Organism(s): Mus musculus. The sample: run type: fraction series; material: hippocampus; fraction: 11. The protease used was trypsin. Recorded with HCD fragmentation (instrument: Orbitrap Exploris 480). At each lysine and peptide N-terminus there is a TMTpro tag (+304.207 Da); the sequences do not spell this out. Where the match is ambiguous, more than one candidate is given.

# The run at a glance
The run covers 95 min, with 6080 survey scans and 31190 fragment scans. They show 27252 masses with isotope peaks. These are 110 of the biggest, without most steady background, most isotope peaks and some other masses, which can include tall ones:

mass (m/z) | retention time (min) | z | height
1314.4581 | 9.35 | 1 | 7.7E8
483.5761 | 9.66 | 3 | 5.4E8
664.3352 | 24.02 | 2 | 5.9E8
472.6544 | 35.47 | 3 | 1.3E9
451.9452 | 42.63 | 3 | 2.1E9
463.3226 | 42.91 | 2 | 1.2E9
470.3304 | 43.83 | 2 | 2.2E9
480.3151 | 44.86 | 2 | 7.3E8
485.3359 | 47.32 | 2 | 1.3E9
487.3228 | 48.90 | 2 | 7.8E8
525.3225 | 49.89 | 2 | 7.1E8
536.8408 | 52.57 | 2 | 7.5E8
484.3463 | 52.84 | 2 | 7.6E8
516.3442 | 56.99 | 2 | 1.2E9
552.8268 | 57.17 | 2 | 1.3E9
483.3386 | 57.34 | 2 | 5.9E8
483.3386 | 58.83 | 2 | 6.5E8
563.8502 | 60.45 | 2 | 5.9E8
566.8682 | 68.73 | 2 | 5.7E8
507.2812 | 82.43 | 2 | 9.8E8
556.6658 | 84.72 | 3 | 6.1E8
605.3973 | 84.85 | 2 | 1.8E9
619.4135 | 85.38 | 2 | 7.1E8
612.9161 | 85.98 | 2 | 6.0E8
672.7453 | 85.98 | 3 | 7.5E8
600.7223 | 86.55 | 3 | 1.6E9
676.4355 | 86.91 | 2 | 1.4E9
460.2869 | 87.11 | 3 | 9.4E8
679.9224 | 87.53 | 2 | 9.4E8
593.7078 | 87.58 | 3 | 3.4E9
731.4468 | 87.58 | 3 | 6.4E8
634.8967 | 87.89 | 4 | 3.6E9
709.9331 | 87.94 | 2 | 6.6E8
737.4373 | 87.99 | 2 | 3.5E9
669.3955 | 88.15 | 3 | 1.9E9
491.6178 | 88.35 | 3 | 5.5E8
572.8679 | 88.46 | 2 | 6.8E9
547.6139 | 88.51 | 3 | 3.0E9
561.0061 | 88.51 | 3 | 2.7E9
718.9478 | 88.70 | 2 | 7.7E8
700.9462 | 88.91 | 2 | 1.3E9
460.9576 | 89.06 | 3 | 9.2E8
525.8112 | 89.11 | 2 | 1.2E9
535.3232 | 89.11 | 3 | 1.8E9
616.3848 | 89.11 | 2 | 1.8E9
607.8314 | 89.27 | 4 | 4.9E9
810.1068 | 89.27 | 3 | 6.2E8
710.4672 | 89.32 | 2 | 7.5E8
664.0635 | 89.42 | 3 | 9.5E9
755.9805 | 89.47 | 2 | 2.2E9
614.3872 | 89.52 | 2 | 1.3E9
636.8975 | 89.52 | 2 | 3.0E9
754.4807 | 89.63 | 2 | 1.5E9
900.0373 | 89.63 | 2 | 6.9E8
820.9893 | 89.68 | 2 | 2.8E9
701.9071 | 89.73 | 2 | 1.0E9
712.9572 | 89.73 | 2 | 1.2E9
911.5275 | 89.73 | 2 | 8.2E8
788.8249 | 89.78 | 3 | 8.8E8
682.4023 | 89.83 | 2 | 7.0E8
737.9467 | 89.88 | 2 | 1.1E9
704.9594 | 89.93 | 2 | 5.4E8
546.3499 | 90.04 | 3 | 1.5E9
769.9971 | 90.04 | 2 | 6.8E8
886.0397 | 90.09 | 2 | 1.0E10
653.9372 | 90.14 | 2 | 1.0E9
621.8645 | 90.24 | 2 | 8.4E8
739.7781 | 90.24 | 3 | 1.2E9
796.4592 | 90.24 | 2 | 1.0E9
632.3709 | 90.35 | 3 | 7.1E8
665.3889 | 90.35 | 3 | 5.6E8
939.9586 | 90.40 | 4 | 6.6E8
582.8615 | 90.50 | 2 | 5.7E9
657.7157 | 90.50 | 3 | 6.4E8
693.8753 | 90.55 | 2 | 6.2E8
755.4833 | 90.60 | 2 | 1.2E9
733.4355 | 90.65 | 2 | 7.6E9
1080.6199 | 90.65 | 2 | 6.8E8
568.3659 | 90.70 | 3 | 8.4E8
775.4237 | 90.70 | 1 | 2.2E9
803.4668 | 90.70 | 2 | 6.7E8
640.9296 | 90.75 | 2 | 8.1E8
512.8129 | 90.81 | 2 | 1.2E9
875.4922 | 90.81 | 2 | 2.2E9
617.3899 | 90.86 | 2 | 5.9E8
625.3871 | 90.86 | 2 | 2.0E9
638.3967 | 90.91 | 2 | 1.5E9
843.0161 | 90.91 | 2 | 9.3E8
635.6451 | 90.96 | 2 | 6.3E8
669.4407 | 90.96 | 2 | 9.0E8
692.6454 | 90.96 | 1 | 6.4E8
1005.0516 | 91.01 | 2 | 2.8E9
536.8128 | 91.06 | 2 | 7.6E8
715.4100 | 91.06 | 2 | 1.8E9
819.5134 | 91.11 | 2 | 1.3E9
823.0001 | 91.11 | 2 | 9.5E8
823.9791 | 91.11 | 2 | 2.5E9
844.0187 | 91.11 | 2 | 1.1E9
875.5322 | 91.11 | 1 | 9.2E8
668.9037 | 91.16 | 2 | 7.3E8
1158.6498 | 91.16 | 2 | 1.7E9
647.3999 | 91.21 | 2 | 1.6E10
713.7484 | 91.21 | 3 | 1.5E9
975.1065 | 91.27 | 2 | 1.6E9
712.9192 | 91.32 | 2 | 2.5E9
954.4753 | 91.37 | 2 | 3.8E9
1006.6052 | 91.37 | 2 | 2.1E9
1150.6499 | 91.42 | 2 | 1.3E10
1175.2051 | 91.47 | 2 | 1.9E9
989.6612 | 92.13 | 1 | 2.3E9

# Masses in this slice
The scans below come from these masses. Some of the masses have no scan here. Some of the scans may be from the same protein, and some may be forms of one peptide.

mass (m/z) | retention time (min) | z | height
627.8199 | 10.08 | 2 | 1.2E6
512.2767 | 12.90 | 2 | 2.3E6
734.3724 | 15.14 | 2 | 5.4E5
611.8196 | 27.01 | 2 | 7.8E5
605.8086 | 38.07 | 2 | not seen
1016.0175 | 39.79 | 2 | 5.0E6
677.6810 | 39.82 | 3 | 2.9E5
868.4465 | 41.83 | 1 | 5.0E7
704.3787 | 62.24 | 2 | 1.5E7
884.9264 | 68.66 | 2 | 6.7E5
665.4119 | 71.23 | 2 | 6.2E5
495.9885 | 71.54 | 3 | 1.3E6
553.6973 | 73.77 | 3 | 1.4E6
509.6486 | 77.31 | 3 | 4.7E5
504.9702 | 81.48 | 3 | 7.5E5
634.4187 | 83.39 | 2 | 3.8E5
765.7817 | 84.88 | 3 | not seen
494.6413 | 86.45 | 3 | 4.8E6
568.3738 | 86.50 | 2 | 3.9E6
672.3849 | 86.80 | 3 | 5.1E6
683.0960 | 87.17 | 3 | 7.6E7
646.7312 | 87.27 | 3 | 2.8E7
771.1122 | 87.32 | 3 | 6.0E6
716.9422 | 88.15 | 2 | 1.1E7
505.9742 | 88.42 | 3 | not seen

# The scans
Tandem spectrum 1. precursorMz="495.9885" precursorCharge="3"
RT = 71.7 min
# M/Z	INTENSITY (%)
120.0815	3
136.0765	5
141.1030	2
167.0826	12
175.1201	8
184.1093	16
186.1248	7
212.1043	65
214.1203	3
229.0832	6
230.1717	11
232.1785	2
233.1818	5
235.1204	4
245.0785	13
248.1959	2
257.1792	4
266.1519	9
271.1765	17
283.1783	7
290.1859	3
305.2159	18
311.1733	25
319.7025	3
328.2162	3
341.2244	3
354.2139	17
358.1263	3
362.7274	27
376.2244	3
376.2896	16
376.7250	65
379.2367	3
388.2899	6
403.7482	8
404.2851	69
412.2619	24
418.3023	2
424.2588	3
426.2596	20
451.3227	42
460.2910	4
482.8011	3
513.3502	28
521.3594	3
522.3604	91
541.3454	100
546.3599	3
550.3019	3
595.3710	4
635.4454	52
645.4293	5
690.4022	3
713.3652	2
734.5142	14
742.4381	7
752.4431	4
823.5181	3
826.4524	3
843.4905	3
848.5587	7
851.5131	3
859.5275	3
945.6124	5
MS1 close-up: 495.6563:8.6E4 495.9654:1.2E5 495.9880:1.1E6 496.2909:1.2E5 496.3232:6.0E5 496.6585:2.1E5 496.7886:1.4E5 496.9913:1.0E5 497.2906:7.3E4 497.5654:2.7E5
Interpretation: VHPNVLAK [0.99]
Protein: Pseudouridylate synthase RPUSD4, mitochondrial (Rpusd4, Q9CWX4)
Peaks accounted for:
184.1093 → internal-PN-28
186.1248 → internal-NV-28
212.1043 → internal-PN
214.1203 → internal-NV
235.1204 → internal-HP
271.1765 → b2(2+)
305.2159 → whole tag
311.1733 → internal-PNV
319.7025 → b3(2+)
376.2896 → a1
376.7250 → b4(2+)
404.2851 → b1
424.2588 → internal-PNVL
426.2596 → b5(2+)
451.3227 → y1
482.8011 → b6(2+)
513.3502 → a2
522.3604 → y2
541.3454 → b2
635.4454 → y3
734.5142 → y4
752.4431 → b4
823.5181 → a5
848.5587 → y5
851.5131 → b5
945.6124 → y6

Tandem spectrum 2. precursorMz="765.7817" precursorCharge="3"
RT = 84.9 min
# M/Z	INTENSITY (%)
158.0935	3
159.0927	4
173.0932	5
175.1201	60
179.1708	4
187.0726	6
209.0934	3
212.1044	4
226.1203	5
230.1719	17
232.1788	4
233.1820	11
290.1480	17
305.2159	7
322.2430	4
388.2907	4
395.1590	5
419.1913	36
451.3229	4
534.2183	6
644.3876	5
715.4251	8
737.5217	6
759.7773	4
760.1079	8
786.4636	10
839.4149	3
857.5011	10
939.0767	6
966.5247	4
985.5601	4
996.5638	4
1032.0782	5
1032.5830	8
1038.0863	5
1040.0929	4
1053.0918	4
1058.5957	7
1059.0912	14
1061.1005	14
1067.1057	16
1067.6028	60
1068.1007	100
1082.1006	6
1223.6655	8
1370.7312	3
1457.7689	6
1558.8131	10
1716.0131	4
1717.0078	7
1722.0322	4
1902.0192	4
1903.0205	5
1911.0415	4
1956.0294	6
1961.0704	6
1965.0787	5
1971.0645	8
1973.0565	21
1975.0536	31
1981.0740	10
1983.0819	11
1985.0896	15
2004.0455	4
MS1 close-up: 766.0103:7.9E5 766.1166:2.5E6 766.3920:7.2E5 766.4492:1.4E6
Interpretation: KTSFGSLKDEDR [0.99]
Protein: NADH dehydrogenase [ubiquinone] flavoprotein 1, mitochondrial (Ndufv1, Q91YT0)
Peaks accounted for:
158.0935 → y1-17
175.1201 → y1
290.1480 → y2
305.2159 → whole tag
419.1913 → y3
534.2183 → y4
737.5217 → b1
759.7773 → p-18(3+)
760.1079 → p-17(3+)
939.0767 → b9(2+)
966.5247 → y5
1223.6655 → y8
1370.7312 → y9
1457.7689 → y10
1558.8131 → y11

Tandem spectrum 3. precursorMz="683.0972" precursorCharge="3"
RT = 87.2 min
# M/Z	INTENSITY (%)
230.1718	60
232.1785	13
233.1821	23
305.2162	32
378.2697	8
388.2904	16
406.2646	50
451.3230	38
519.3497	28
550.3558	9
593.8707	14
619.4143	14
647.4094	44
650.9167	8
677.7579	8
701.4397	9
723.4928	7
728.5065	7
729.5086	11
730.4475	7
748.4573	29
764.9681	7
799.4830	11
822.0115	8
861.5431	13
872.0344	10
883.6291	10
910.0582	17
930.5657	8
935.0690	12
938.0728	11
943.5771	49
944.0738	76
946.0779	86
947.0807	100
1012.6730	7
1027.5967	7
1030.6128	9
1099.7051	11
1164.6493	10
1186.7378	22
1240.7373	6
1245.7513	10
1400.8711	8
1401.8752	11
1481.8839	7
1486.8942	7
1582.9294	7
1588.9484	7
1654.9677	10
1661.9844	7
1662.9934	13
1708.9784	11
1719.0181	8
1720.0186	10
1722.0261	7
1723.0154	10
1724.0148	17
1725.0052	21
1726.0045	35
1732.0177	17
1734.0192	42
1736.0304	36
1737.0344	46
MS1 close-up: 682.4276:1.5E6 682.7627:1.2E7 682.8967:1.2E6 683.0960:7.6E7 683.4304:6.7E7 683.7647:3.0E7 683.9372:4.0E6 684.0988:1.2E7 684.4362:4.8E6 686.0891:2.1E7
Interpretation: TLQTLSSEKK [0.99]
Protein: Serine/threonine-protein kinase DCLK1 (Dclk1, Q9JLM8)
Peaks accounted for:
305.2162 → whole tag
378.2697 → a1
406.2646 → b1
451.3230 → y1
519.3497 → b2
550.3558 → y4(2+)
593.8707 → y5(2+)
619.4143 → a3
647.4094 → b3
730.4475 → b4-18
748.4573 → b4
764.9681 → y8(2+)
861.5431 → b5
883.6291 → y2
930.5657 → b6-18
1012.6730 → y3
1099.7051 → y4
1164.6493 → b8
1186.7378 → y5
1400.8711 → y7
1401.8752 → y7 13C

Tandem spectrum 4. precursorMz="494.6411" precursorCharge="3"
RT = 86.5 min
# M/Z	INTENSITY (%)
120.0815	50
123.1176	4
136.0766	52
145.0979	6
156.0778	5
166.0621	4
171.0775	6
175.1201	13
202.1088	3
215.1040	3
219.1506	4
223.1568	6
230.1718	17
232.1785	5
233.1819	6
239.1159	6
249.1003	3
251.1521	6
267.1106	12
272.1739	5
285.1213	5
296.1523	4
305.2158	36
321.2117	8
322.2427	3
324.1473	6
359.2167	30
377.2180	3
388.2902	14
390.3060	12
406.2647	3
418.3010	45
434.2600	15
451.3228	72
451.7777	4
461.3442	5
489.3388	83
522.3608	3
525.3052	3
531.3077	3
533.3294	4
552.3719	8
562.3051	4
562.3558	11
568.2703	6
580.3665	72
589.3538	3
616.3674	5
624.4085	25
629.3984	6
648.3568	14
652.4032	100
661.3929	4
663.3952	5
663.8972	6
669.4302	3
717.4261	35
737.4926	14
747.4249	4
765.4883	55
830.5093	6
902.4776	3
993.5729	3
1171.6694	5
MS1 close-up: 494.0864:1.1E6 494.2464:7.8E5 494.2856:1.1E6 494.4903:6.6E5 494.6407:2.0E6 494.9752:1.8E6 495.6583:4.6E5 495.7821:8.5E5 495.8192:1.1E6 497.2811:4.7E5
Interpretation: LAYLHEK [0.50]; or LAYIHEK [0.50]
The I/L forms fit the peaks equally well.
Protein: eIF-2-alpha kinase GCN2 (Eif2ak4, Q9QZ05) (or a close relative)
Fragments explained for the leading candidate:
136.0766 → imm Y
223.1568 → internal-LH-28
239.1159 → internal-HE-28
249.1003 → internal-HE-18
251.1521 → internal-LH
267.1106 → internal-HE
305.2158 → whole tag
359.2167 → y3(2+)
390.3060 → a1
418.3010 → b1
451.3228 → y1
451.7777 → b5(2+)
461.3442 → a2
489.3388 → b2
562.3558 → y2-18
580.3665 → y2
624.4085 → a3
652.4032 → b3
717.4261 → y3
737.4926 → a4
765.4883 → b4
830.5093 → y4
993.5729 → y5

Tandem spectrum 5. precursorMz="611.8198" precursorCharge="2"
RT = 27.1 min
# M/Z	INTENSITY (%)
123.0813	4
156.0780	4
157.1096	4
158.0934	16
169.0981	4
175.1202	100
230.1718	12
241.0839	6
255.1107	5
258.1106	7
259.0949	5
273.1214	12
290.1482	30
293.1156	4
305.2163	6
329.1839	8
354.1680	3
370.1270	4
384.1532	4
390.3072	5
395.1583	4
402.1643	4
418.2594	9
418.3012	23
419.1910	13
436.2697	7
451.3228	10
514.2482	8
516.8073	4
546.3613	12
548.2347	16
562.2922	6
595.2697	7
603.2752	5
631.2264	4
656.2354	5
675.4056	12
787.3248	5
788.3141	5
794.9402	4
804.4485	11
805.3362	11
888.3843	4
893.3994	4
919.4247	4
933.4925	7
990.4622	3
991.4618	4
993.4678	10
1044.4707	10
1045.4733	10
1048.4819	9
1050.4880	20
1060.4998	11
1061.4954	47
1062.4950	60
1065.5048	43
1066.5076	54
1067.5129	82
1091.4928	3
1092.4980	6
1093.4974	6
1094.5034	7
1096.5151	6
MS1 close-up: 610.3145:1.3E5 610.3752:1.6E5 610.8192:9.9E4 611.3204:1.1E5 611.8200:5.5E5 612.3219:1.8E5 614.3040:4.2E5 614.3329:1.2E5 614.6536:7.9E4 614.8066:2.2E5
Interpretation: LQEEEDR [0.99]
Protein: Ubiquitin carboxyl-terminal hydrolase MINDY-2 (Mindy2, Q6PDI6) (or a close relative)
Peaks accounted for:
157.1096 → y1-18
158.0934 → y1-17
175.1202 → y1
273.1214 → y2-17
290.1482 → y2
305.2163 → whole tag
390.3072 → a1
402.1643 → y3-17
418.3012 → b1
419.1910 → y3
546.3613 → b2
548.2347 → y4
675.4056 → b3
787.3248 → y6-18
788.3141 → y6-17
804.4485 → b4
805.3362 → y6
933.4925 → b5

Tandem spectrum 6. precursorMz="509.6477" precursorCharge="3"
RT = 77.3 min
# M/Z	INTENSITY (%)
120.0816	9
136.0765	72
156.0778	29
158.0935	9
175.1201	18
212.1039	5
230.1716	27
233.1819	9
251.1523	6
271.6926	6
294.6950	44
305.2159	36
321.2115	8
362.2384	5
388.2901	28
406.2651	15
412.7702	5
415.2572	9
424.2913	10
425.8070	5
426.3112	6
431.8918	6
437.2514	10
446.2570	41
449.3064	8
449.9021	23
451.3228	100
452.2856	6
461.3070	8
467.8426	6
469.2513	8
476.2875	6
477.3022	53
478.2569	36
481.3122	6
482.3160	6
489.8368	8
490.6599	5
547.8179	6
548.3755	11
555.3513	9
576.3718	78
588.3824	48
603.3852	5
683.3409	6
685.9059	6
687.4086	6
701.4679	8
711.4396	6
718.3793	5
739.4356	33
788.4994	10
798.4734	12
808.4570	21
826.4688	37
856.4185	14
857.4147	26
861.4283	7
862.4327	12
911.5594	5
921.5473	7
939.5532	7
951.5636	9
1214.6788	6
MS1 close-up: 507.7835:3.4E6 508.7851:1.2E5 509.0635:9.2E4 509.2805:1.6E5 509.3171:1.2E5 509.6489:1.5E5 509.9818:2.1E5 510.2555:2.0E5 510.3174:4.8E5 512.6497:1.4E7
Interpretation: TAVYSLHK [0.99]
Protein: rRNA N(6)-adenosine-methyltransferase METTL5 (Mettl5, Q8K1A0)
Peaks accounted for:
136.0765 → imm Y
251.1523 → internal-LH
294.6950 → y2(2+)
305.2159 → whole tag
406.2651 → b1
449.3064 → a2
451.3228 → y1
476.2875 → y5(2+)
477.3022 → b2
548.3755 → a3
576.3718 → b3
588.3824 → y2
701.4679 → y3
711.4396 → a4
739.4356 → b4
788.4994 → y4
798.4734 → a5
808.4570 → b5-18
826.4688 → b5
911.5594 → a6
921.5473 → b6-18
939.5532 → b6
951.5636 → y5

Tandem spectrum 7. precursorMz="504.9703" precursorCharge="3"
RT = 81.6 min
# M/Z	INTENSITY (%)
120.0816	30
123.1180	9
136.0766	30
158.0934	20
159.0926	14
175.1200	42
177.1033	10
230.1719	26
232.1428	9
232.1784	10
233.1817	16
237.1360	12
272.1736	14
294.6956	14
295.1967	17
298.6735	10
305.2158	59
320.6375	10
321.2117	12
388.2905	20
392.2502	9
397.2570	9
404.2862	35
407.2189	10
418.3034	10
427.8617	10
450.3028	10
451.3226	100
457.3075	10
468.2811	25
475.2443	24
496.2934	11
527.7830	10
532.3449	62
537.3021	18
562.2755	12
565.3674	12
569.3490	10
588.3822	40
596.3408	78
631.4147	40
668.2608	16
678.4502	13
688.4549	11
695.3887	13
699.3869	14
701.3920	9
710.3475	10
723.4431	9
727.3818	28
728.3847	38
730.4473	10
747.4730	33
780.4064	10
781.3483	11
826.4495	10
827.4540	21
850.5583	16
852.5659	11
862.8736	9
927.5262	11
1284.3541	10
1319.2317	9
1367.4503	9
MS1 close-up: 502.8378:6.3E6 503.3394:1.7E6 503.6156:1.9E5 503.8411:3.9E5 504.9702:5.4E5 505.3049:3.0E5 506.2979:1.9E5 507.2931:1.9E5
Interpretation: YQMVVHK [0.95]
Protein: Arginyl-tRNA--protein transferase 1 (Ate1, Q9Z2A5)
Peaks accounted for:
136.0766 → imm Y
294.6956 → y2(2+)
305.2158 → whole tag
451.3226 → y1
468.2811 → b1
588.3822 → y2
596.3408 → b2
699.3869 → a3
727.3818 → b3
826.4495 → b4

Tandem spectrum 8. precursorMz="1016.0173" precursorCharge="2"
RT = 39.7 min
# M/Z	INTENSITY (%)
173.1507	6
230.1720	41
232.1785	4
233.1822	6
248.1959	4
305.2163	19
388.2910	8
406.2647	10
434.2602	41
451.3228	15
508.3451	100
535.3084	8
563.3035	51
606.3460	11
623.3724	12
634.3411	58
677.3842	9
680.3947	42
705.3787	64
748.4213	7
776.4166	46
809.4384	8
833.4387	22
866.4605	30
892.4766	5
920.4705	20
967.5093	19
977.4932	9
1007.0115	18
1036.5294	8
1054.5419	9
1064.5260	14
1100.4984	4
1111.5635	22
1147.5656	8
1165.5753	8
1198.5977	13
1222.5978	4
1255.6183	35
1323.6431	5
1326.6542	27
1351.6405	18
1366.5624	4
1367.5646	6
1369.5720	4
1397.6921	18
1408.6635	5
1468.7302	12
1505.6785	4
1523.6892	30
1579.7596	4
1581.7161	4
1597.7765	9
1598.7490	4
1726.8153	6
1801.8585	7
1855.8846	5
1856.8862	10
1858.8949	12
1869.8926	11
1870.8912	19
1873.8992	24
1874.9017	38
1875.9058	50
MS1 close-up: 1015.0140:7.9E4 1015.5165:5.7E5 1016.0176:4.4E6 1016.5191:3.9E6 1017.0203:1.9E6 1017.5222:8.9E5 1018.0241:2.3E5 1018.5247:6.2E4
Interpretation: EEAAAGSGSTGEGDGK [0.99]
Protein: 26S proteasome non-ATPase regulatory subunit 3 (Psmd3, P14685)
Peaks accounted for:
305.2163 → whole tag
406.2647 → a1
434.2602 → b1
451.3228 → y1
508.3451 → y2
535.3084 → a2
563.3035 → b2
606.3460 → a3
623.3724 → y3
634.3411 → b3
677.3842 → a4
680.3947 → y4
705.3787 → b4
748.4213 → a5
776.4166 → b5
809.4384 → y5
833.4387 → b6
866.4605 → y6
892.4766 → a7
920.4705 → b7
967.5093 → y7
977.4932 → b8
1007.0115 → p-18(2+)
1036.5294 → y8-18
1054.5419 → y8
1064.5260 → b9
1111.5635 → y9
1147.5656 → b10-18
1165.5753 → b10
1198.5977 → y10
1222.5978 → b11
1255.6183 → y11
1323.6431 → a12
1326.6542 → y12
1351.6405 → b12
1397.6921 → y13
1408.6635 → b13
1468.7302 → y14
1505.6785 → b14-18
1523.6892 → b14
1579.7596 → y15-18
1597.7765 → y15

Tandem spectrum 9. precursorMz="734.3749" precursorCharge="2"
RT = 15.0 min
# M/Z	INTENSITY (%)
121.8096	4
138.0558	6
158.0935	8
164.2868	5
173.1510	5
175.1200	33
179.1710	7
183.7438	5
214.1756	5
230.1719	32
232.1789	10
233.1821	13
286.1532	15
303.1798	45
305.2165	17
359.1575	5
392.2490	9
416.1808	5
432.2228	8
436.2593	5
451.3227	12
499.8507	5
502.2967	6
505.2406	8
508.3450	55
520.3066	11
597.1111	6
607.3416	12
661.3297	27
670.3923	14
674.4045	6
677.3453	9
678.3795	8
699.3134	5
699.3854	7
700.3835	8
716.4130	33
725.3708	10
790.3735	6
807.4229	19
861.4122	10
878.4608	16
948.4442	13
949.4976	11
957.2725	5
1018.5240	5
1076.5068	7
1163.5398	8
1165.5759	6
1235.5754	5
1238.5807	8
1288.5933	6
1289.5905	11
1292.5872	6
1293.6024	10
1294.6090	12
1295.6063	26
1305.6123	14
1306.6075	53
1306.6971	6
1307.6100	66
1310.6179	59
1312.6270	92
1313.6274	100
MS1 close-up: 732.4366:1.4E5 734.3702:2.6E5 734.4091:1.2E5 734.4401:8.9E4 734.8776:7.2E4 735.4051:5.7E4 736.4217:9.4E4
Interpretation: SQSAEAASEQR [0.99]
Protein: WASH complex subunit 2 (Washc2, Q6PGL7)
Peaks accounted for:
158.0935 → y1-17
175.1200 → y1
286.1532 → y2-17
303.1798 → y2
305.2165 → whole tag
359.1575 → internal-SAEA
392.2490 → b1
416.1808 → internal-QSAE
432.2228 → y3
502.2967 → b2-18
520.3066 → b2
607.3416 → b3
661.3297 → y6
678.3795 → b4
725.3708 → p-18(2+)
790.3735 → y7
807.4229 → b5
861.4122 → y8
878.4608 → b6
948.4442 → y9
949.4976 → b7
1018.5240 → b8-18
1076.5068 → y10
1165.5759 → b9

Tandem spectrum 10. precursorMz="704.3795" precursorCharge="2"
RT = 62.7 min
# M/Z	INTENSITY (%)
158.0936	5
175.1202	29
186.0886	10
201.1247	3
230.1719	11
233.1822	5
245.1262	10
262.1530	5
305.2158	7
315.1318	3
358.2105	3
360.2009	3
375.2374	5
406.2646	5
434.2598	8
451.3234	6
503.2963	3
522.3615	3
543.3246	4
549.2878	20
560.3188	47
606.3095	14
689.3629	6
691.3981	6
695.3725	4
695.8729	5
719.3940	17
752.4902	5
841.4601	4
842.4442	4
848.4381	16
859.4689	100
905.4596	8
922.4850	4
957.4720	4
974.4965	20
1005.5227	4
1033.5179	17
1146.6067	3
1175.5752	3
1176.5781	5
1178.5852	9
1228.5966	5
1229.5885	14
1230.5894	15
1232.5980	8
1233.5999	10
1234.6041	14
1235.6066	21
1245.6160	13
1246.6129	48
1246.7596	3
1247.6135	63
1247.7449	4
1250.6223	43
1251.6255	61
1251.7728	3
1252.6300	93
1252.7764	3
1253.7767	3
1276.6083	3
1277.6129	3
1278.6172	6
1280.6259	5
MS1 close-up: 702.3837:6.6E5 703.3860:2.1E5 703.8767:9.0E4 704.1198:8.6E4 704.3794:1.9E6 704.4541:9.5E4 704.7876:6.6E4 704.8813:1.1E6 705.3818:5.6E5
Interpretation: EDGLEGQISR [0.99]
Protein: N-terminal EF-hand calcium-binding protein 2 (Necab2, Q91ZP9)
Peaks accounted for:
158.0936 → y1-17
175.1202 → y1
186.0886 → internal-GQ
201.1247 → internal-IS
245.1262 → y2-17
262.1530 → y2
305.2158 → whole tag
315.1318 → internal-EGQ
358.2105 → y3-17
375.2374 → y3
406.2646 → a1
434.2598 → b1
503.2963 → y4
549.2878 → b2
560.3188 → y5
606.3095 → b3
689.3629 → y6
691.3981 → a4
695.3725 → p-18(2+)
695.8729 → p-18(2+) 13C
719.3940 → b4
841.4601 → y8-18
842.4442 → y8-17
848.4381 → b5
859.4689 → y8
905.4596 → b6
957.4720 → y9-17
974.4965 → y9
1005.5227 → a7
1033.5179 → b7
1146.6067 → b8

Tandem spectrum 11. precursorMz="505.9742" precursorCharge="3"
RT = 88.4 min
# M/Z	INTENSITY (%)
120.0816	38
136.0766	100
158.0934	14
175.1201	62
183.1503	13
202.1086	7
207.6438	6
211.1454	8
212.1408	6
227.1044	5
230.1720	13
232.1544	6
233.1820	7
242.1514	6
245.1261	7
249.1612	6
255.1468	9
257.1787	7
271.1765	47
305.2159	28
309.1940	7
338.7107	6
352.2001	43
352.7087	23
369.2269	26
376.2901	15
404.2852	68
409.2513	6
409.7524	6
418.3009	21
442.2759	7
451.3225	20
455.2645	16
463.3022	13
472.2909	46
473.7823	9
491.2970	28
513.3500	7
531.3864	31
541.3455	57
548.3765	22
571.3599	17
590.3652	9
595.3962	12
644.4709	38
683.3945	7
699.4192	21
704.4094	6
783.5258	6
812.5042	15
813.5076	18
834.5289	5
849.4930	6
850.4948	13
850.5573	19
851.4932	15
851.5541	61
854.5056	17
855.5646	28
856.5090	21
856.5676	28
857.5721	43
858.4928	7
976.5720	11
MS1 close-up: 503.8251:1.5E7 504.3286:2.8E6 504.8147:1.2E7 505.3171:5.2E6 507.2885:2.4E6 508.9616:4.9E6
Interpretation: VHYLQVPLSR [0.99]
Protein: Probable G-protein coupled receptor 162 (Gpr162, Q3UN16)
Peaks accounted for:
136.0766 → imm Y
158.0934 → y1-17
175.1201 → y1
183.1503 → internal-PL-28
211.1454 → internal-PL
242.1514 → internal-LQ
245.1261 → y2-17
271.1765 → b2(2+)
305.2159 → whole tag
352.7087 → b3(2+)
376.2901 → a1
404.2852 → b1
409.2513 → b4(2+)
409.7524 → b4(2+) 13C
455.2645 → y4-17
472.2909 → y4
513.3500 → a2
541.3455 → b2
571.3599 → y5
699.4192 → y6
704.4094 → b3
812.5042 → y7

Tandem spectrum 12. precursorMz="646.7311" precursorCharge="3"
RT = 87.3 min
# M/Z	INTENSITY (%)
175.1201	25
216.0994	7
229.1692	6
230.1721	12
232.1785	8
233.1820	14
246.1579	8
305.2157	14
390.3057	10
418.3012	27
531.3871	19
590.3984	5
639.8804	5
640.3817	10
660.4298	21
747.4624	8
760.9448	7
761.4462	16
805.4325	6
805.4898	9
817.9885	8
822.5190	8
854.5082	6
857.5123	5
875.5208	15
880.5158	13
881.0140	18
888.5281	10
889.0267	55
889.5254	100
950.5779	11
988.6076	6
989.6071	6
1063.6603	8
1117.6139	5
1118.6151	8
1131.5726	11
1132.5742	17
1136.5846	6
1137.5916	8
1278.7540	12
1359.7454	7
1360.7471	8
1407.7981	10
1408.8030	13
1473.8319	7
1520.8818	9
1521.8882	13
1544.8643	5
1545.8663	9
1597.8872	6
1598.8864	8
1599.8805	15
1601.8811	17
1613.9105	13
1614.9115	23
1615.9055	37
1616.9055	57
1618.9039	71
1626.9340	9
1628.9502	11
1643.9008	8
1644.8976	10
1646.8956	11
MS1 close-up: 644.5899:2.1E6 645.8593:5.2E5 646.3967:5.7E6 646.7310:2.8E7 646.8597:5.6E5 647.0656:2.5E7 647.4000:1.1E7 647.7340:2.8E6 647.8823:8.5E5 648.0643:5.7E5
Interpretation: LLESQLQSQKR [0.99]
Protein: Unconventional myosin-Va (Myo5a, Q99104)
Peaks accounted for:
175.1201 → y1
305.2157 → whole tag
390.3057 → a1
418.3012 → b1
531.3871 → b2
590.3984 → y2-17
639.8804 → y8(2+)
660.4298 → b3
747.4624 → b4
760.9448 → y10(2+)
805.4898 → y4-17
822.5190 → y4
857.5123 → b5-18
875.5208 → b5
950.5779 → y5
988.6076 → b6
989.6071 → b6 13C
1063.6603 → y6
1278.7540 → y8
1407.7981 → y9
1408.8030 → y9 13C
1520.8818 → y10
1521.8882 → y10 13C

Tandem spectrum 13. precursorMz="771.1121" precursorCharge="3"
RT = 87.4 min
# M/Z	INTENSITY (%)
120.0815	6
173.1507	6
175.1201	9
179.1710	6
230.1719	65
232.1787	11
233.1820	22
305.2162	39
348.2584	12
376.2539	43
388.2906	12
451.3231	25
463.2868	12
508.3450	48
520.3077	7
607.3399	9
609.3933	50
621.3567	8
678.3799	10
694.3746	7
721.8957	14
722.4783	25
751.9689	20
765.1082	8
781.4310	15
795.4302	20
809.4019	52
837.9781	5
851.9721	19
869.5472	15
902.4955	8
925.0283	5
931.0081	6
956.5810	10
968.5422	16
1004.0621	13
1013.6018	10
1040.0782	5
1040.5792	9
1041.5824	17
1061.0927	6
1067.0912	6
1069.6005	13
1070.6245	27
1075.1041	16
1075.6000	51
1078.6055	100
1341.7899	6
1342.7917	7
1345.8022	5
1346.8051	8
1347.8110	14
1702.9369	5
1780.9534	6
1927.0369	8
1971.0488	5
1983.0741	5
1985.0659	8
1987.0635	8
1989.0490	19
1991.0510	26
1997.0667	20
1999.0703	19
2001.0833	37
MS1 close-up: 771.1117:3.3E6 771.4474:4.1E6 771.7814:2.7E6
Interpretation: ASGSSDKGGSFLTGK [0.99]
Protein: WD repeat-containing protein 7 (Wdr7, Q920I9)
Peaks accounted for:
120.0815 → imm F
305.2162 → whole tag
348.2584 → a1
376.2539 → b1
451.3231 → y1
463.2868 → b2
508.3450 → y2
520.3077 → b3
607.3399 → b4
609.3933 → y3
621.3567 → b7(2+)
678.3799 → b9(2+)
694.3746 → b5
721.8957 → b10(2+)
722.4783 → y4
751.9689 → y9(2+)
765.1082 → p-18(3+)
795.4302 → b11(2+)
809.4019 → b6
851.9721 → b12(2+)
869.5472 → y5
902.4955 → b13(2+)
925.0283 → y13(2+)
931.0081 → b14(2+)
956.5810 → y6
968.5422 → y14(2+)
1013.6018 → y7
1070.6245 → y8
1702.9369 → b12

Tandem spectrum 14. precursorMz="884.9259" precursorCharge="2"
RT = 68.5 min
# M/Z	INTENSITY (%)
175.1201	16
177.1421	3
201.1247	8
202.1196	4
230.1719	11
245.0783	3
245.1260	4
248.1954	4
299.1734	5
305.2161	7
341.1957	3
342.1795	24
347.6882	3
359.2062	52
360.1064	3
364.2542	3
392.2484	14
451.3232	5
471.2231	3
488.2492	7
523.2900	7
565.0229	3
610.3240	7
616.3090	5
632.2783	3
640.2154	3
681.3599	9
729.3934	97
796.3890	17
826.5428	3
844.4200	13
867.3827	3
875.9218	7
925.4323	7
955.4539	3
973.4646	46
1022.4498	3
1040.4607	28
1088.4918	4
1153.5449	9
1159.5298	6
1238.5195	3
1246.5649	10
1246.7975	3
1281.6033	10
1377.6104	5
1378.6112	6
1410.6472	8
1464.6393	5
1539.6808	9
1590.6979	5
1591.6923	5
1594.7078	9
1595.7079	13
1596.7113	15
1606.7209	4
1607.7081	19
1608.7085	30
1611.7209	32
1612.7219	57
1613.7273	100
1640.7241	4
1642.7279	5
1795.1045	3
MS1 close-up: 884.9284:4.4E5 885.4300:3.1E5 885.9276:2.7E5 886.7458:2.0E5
Interpretation: SMSADEDLQEPSR [0.99]
Protein: Negative elongation factor E (Nelfe, P19426)
Peaks accounted for:
175.1201 → y1
245.0783 → internal-DE
245.1260 → y2-17
305.2161 → whole tag
341.1957 → y3-18
342.1795 → y3-17
359.2062 → y3
360.1064 → internal-DED
364.2542 → a1
392.2484 → b1
471.2231 → y4-17
488.2492 → y4
523.2900 → b2
610.3240 → b3
616.3090 → y5
681.3599 → b4
729.3934 → y6
796.3890 → b5
844.4200 → y7
875.9218 → p-18(2+)
925.4323 → b6
955.4539 → y8-18
973.4646 → y8
1022.4498 → b7-18
1040.4607 → b7
1088.4918 → y9
1153.5449 → b8
1159.5298 → y10
1246.5649 → y11
1281.6033 → b9
1377.6104 → y12
1378.6112 → y12 13C
1410.6472 → b10

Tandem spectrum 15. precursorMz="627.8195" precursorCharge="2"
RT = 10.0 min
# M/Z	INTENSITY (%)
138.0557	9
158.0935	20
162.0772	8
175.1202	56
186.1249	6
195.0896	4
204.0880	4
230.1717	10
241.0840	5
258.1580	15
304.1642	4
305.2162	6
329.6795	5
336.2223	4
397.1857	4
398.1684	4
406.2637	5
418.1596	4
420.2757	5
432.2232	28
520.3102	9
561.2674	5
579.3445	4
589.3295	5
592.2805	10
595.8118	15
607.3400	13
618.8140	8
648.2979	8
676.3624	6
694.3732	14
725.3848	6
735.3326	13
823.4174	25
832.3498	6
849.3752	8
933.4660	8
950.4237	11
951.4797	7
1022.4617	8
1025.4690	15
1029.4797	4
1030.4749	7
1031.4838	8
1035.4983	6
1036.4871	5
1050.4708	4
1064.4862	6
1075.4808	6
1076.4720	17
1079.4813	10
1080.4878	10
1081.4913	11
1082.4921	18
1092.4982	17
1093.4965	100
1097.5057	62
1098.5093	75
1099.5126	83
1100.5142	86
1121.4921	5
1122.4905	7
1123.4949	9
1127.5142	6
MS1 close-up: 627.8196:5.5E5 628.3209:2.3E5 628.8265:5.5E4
Interpretation: TNSSEQER [0.99]
Protein: WD repeat-containing protein 37 (Wdr37, Q8CBE3)
Peaks accounted for:
158.0935 → y1-17
175.1202 → y1
304.1642 → y2
305.2162 → whole tag
406.2637 → b1
418.1596 → internal-NSSE
432.2232 → y3
520.3102 → b2
561.2674 → y4
579.3445 → a3
589.3295 → b3-18
607.3400 → b3
618.8140 → p-18(2+)
648.2979 → y5
676.3624 → b4-18
694.3732 → b4
735.3326 → y6
823.4174 → b5
832.3498 → y7-17
849.3752 → y7
933.4660 → b6-18
951.4797 → b6

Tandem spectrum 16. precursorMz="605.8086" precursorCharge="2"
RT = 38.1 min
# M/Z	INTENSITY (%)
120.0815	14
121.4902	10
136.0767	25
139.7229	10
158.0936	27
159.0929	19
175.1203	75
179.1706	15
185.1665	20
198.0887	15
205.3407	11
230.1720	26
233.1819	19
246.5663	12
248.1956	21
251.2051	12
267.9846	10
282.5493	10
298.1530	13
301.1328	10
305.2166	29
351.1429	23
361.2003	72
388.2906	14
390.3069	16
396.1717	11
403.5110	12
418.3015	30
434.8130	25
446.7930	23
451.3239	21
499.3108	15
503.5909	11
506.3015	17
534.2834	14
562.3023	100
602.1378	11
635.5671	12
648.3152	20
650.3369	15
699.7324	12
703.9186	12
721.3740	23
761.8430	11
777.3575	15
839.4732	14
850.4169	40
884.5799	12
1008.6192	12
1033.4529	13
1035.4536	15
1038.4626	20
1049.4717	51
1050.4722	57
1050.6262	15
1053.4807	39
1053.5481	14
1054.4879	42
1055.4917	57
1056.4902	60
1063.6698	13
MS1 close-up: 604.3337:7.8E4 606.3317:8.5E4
Interpretation: EESAEWR [0.98]
Protein: Cytospin-A (Specc1l, Q2KN98)
Peaks accounted for:
158.0936 → y1-17
159.0929 → imm W
175.1203 → y1
305.2166 → whole tag
361.2003 → y2
648.3152 → y5
650.3369 → b3
721.3740 → b4
777.3575 → y6
850.4169 → b5

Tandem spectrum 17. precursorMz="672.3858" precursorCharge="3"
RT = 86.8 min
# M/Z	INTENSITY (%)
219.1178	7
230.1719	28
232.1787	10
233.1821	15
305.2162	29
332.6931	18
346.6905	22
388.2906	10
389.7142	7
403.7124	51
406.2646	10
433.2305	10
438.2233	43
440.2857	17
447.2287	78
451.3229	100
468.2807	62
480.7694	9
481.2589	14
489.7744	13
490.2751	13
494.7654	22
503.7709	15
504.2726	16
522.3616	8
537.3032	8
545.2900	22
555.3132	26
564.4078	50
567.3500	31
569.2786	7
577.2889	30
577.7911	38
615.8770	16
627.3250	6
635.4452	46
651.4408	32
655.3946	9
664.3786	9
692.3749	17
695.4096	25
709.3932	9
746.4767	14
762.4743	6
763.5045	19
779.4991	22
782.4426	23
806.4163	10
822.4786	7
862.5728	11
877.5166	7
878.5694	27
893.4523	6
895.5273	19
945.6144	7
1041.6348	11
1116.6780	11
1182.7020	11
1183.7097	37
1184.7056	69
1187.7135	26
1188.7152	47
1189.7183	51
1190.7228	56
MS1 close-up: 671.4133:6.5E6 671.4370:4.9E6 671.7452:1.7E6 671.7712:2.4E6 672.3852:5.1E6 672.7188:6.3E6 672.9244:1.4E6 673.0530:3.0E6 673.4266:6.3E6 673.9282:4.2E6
Interpretation: YSHNSLM[Oxidation]VQAIK [0.99]
Protein: WD repeat-containing protein 7 (Wdr7, Q920I9)
Peaks accounted for:
305.2162 → whole tag
346.6905 → b3(2+)
403.7124 → b4(2+)
438.2233 → b5-18(2+)
440.2857 → a1
447.2287 → b5(2+)
451.3229 → y1
468.2807 → b1
494.7654 → b6-18(2+)
503.7709 → b6(2+)
504.2726 → b6(2+) 13C
537.3032 → b2-18
555.3132 → b2
564.4078 → y2
577.2889 → b7(2+)
577.7911 → b7(2+) 13C
635.4452 → y3
664.3786 → a3
692.3749 → b3
746.4767 → y4-17
763.5045 → y4
806.4163 → b4
862.5728 → y5
893.4523 → b5
945.6144 → y6-64

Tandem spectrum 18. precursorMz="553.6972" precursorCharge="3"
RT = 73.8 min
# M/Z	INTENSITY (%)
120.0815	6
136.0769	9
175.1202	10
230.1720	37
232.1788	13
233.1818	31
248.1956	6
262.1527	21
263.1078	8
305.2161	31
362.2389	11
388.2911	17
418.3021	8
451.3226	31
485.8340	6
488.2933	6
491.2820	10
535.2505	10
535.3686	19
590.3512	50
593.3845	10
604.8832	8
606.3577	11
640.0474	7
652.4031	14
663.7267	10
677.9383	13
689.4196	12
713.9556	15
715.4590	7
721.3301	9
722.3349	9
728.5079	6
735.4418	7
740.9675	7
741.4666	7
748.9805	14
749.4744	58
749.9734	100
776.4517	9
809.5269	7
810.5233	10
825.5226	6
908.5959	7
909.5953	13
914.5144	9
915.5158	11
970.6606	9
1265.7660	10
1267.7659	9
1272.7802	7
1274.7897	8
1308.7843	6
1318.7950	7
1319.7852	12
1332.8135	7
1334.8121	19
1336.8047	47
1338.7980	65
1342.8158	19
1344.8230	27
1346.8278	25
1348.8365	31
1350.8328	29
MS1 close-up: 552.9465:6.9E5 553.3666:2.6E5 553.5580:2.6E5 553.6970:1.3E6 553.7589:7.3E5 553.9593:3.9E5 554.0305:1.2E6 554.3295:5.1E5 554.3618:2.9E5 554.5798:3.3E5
Interpretation: GIDVSKK [0.90]
Protein: SH3 domain-containing kinase-binding protein 1 (Sh3kbp1, Q8R550)
Peaks accounted for:
305.2161 → whole tag
362.2389 → b1
451.3226 → y1
485.8340 → y3(2+)
535.3686 → y4(2+)
590.3512 → b3
604.8832 → b6(2+)
689.4196 → b4
776.4517 → b5
970.6606 → y3

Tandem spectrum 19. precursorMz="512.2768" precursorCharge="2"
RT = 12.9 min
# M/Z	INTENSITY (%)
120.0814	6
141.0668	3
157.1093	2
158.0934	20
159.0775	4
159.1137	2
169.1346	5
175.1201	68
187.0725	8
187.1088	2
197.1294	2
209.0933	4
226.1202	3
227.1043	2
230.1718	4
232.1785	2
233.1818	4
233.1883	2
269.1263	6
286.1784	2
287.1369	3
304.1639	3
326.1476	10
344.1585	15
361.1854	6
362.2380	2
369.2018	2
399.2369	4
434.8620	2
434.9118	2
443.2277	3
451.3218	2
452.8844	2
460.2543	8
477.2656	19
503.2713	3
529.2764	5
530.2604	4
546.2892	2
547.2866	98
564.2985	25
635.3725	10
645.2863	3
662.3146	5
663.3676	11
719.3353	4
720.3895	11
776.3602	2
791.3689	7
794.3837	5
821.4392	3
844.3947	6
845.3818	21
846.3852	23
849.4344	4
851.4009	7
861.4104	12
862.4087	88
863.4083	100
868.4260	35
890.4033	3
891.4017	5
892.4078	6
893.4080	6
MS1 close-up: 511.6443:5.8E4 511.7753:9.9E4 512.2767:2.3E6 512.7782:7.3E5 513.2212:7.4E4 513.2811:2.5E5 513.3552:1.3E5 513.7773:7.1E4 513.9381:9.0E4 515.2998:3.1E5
Interpretation: GDSVGER [0.99]
Protein: non-specific serine/threonine protein kinase (Lmtk3, A0A3B2WCD2)
Peaks accounted for:
157.1093 → y1-18
158.0934 → y1-17
159.0775 → internal-GE-28
159.1137 → internal-SV-28
175.1201 → y1
187.0725 → internal-GE
187.1088 → internal-SV
287.1369 → y2-17
304.1639 → y2
344.1585 → y3-17
361.1854 → y3
362.2380 → b1
443.2277 → y4-17
460.2543 → y4
477.2656 → b2
503.2713 → p-18(2+)
529.2764 → y5-18
530.2604 → y5-17
546.2892 → b3-18
547.2866 → y5
564.2985 → b3
635.3725 → a4
645.2863 → y6-17
662.3146 → y6
663.3676 → b4
720.3895 → b5
821.4392 → a6
849.4344 → b6

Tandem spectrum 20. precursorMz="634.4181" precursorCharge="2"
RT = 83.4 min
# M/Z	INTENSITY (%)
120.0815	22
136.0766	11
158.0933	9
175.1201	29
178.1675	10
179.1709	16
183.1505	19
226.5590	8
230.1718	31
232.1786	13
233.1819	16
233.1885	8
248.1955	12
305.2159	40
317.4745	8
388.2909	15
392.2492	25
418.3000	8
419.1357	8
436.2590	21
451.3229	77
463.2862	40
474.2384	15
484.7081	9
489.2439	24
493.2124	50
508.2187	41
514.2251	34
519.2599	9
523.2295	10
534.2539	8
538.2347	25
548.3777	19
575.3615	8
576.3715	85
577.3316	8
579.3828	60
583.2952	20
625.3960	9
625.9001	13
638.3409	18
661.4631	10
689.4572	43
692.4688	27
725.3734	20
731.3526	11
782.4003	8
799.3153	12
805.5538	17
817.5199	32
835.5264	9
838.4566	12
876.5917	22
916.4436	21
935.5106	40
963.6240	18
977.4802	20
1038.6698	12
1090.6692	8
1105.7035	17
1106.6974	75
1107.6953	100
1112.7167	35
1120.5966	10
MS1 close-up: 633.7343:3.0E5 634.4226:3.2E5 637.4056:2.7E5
Interpretation: ASLLAGK [0.20]; or SALLAGK [0.20]; or none of these [0.60]
The order of two neighbouring residues is in doubt.
Protein: Acyl-coenzyme A thioesterase 1 (Acot1, O55137) (or a close relative), if the peptide is right
Fragments explained for the leading candidate:
305.2159 → whole tag
451.3229 → y1
463.2862 → b2
548.3777 → a3
576.3715 → b3
579.3828 → y3
625.9001 → p-17(2+)
661.4631 → a4
689.4572 → b4
692.4688 → y4
805.5538 → y5
817.5199 → b6

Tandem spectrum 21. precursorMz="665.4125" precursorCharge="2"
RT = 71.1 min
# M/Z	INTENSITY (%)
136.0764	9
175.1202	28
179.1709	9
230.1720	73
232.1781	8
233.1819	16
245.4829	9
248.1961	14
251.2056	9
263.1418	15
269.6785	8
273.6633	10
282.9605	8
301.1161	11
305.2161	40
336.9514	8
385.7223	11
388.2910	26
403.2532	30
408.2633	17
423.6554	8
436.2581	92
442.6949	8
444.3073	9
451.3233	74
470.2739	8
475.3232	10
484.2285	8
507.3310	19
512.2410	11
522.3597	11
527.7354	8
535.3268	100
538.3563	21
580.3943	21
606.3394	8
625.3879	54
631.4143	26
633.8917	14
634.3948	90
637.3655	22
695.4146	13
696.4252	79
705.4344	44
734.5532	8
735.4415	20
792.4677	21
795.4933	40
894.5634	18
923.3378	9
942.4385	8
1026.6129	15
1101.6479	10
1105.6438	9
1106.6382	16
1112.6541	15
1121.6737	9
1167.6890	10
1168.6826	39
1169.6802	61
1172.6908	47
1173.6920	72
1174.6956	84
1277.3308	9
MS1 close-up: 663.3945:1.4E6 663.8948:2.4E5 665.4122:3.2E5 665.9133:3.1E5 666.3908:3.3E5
Interpretation: MVVASSK [0.99]
Protein: C-1-tetrahydrofolate synthase, cytoplasmic (Mthfd1, Q922D8) (or a close relative)
Peaks accounted for:
305.2161 → whole tag
408.2633 → a1
436.2581 → b1
451.3233 → y1
507.3310 → a2
535.3268 → b2
538.3563 → y2
625.3879 → y3
634.3948 → b3
696.4252 → y4
705.4344 → b4
792.4677 → b5
795.4933 → y5
894.5634 → y6

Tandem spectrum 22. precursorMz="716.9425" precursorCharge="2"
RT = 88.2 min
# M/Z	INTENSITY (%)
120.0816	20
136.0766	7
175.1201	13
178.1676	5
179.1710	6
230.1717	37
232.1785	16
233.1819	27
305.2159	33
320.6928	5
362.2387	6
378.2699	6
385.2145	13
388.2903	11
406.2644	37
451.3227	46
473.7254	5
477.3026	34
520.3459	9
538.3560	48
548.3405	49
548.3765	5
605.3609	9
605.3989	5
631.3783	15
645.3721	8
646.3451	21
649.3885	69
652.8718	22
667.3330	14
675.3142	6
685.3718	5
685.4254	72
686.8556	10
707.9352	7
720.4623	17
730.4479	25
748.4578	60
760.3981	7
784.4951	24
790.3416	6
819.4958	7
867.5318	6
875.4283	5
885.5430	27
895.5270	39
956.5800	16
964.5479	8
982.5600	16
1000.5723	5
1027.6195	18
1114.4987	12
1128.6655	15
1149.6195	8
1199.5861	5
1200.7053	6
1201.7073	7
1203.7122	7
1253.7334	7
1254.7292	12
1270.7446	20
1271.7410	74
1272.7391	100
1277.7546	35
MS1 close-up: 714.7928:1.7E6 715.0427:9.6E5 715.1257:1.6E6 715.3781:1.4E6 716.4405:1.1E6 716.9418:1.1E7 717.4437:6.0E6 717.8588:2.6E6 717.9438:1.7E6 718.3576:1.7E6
Interpretation: TAATVFSK [0.99]
Protein: Hyccin (Hycc1, Q6P9N1)
Peaks accounted for:
120.0816 → imm F
305.2159 → whole tag
378.2699 → a1
406.2644 → b1
451.3227 → y1
477.3026 → b2
520.3459 → a3
538.3560 → y2
548.3405 → b3
631.3783 → b4-18
649.3885 → b4
685.4254 → y3
707.9352 → p-18(2+)
720.4623 → a5
730.4479 → b5-18
748.4578 → b5
784.4951 → y4
867.5318 → y5-18
885.5430 → y5
895.5270 → b6
956.5800 → y6
964.5479 → b7-18
982.5600 → b7
1027.6195 → y7

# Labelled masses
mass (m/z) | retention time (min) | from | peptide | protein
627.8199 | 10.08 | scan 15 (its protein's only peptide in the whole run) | TNSSEQER | Wdr37 (rests on one peptide)
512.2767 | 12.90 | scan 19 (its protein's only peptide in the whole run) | GDSVGER | Lmtk3 (rests on one peptide)
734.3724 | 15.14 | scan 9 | SQSAEAASEQR | Washc2
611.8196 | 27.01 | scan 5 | LQEEEDR | Mindy2 (or a close relative)
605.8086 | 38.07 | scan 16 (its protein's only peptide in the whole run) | EESAEWR | Specc1l (rests on one peptide)
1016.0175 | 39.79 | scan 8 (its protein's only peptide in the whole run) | EEAAAGSGSTGEGDGK | Psmd3 (rests on one peptide)
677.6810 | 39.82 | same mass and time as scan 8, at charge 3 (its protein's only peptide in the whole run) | EEAAAGSGSTGEGDGK | Psmd3 (rests on one peptide)
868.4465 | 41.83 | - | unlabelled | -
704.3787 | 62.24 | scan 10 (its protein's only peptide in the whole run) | EDGLEGQISR | Necab2 (rests on one peptide)
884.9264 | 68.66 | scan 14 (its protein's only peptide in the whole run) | SMSADEDLQEPSR | Nelfe (rests on one peptide)
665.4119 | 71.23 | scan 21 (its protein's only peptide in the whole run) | MVVASSK | Mthfd1 (or a close relative) (rests on one peptide)
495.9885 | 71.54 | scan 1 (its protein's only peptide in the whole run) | VHPNVLAK | Rpusd4 (rests on one peptide)
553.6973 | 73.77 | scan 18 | GIDVSKK | Sh3kbp1
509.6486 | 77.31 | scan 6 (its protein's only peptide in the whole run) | TAVYSLHK | Mettl5 (rests on one peptide)
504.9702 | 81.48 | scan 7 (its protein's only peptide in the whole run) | YQMVVHK | Ate1 (rests on one peptide)
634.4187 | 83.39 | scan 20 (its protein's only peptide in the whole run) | ASLLAGK (only a guess) | Acot1 (or a close relative), if the peptide is right (rests on one peptide)
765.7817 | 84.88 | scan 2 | KTSFGSLKDEDR | Ndufv1
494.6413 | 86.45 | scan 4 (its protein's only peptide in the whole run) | LAYLHEK (I or L uncertain) | Eif2ak4 (or a close relative) (rests on one peptide)
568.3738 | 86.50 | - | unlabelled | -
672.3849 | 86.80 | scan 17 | YSHNSLM[Oxidation]VQAIK | Wdr7
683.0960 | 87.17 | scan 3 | TLQTLSSEKK | Dclk1
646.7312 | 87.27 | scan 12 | LLESQLQSQKR | Myo5a
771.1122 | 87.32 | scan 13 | ASGSSDKGGSFLTGK | Wdr7
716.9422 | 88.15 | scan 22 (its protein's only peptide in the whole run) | TAATVFSK | Hycc1 (rests on one peptide)
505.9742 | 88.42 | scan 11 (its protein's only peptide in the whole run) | VHYLQVPLSR | Gpr162 (rests on one peptide)

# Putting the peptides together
- Scans 13 and 17: 2 peptides of WD repeat-containing protein 7 (Wdr7, Q920I9). These scans cover residues 669-680 and 723-737 of its 1489 residues.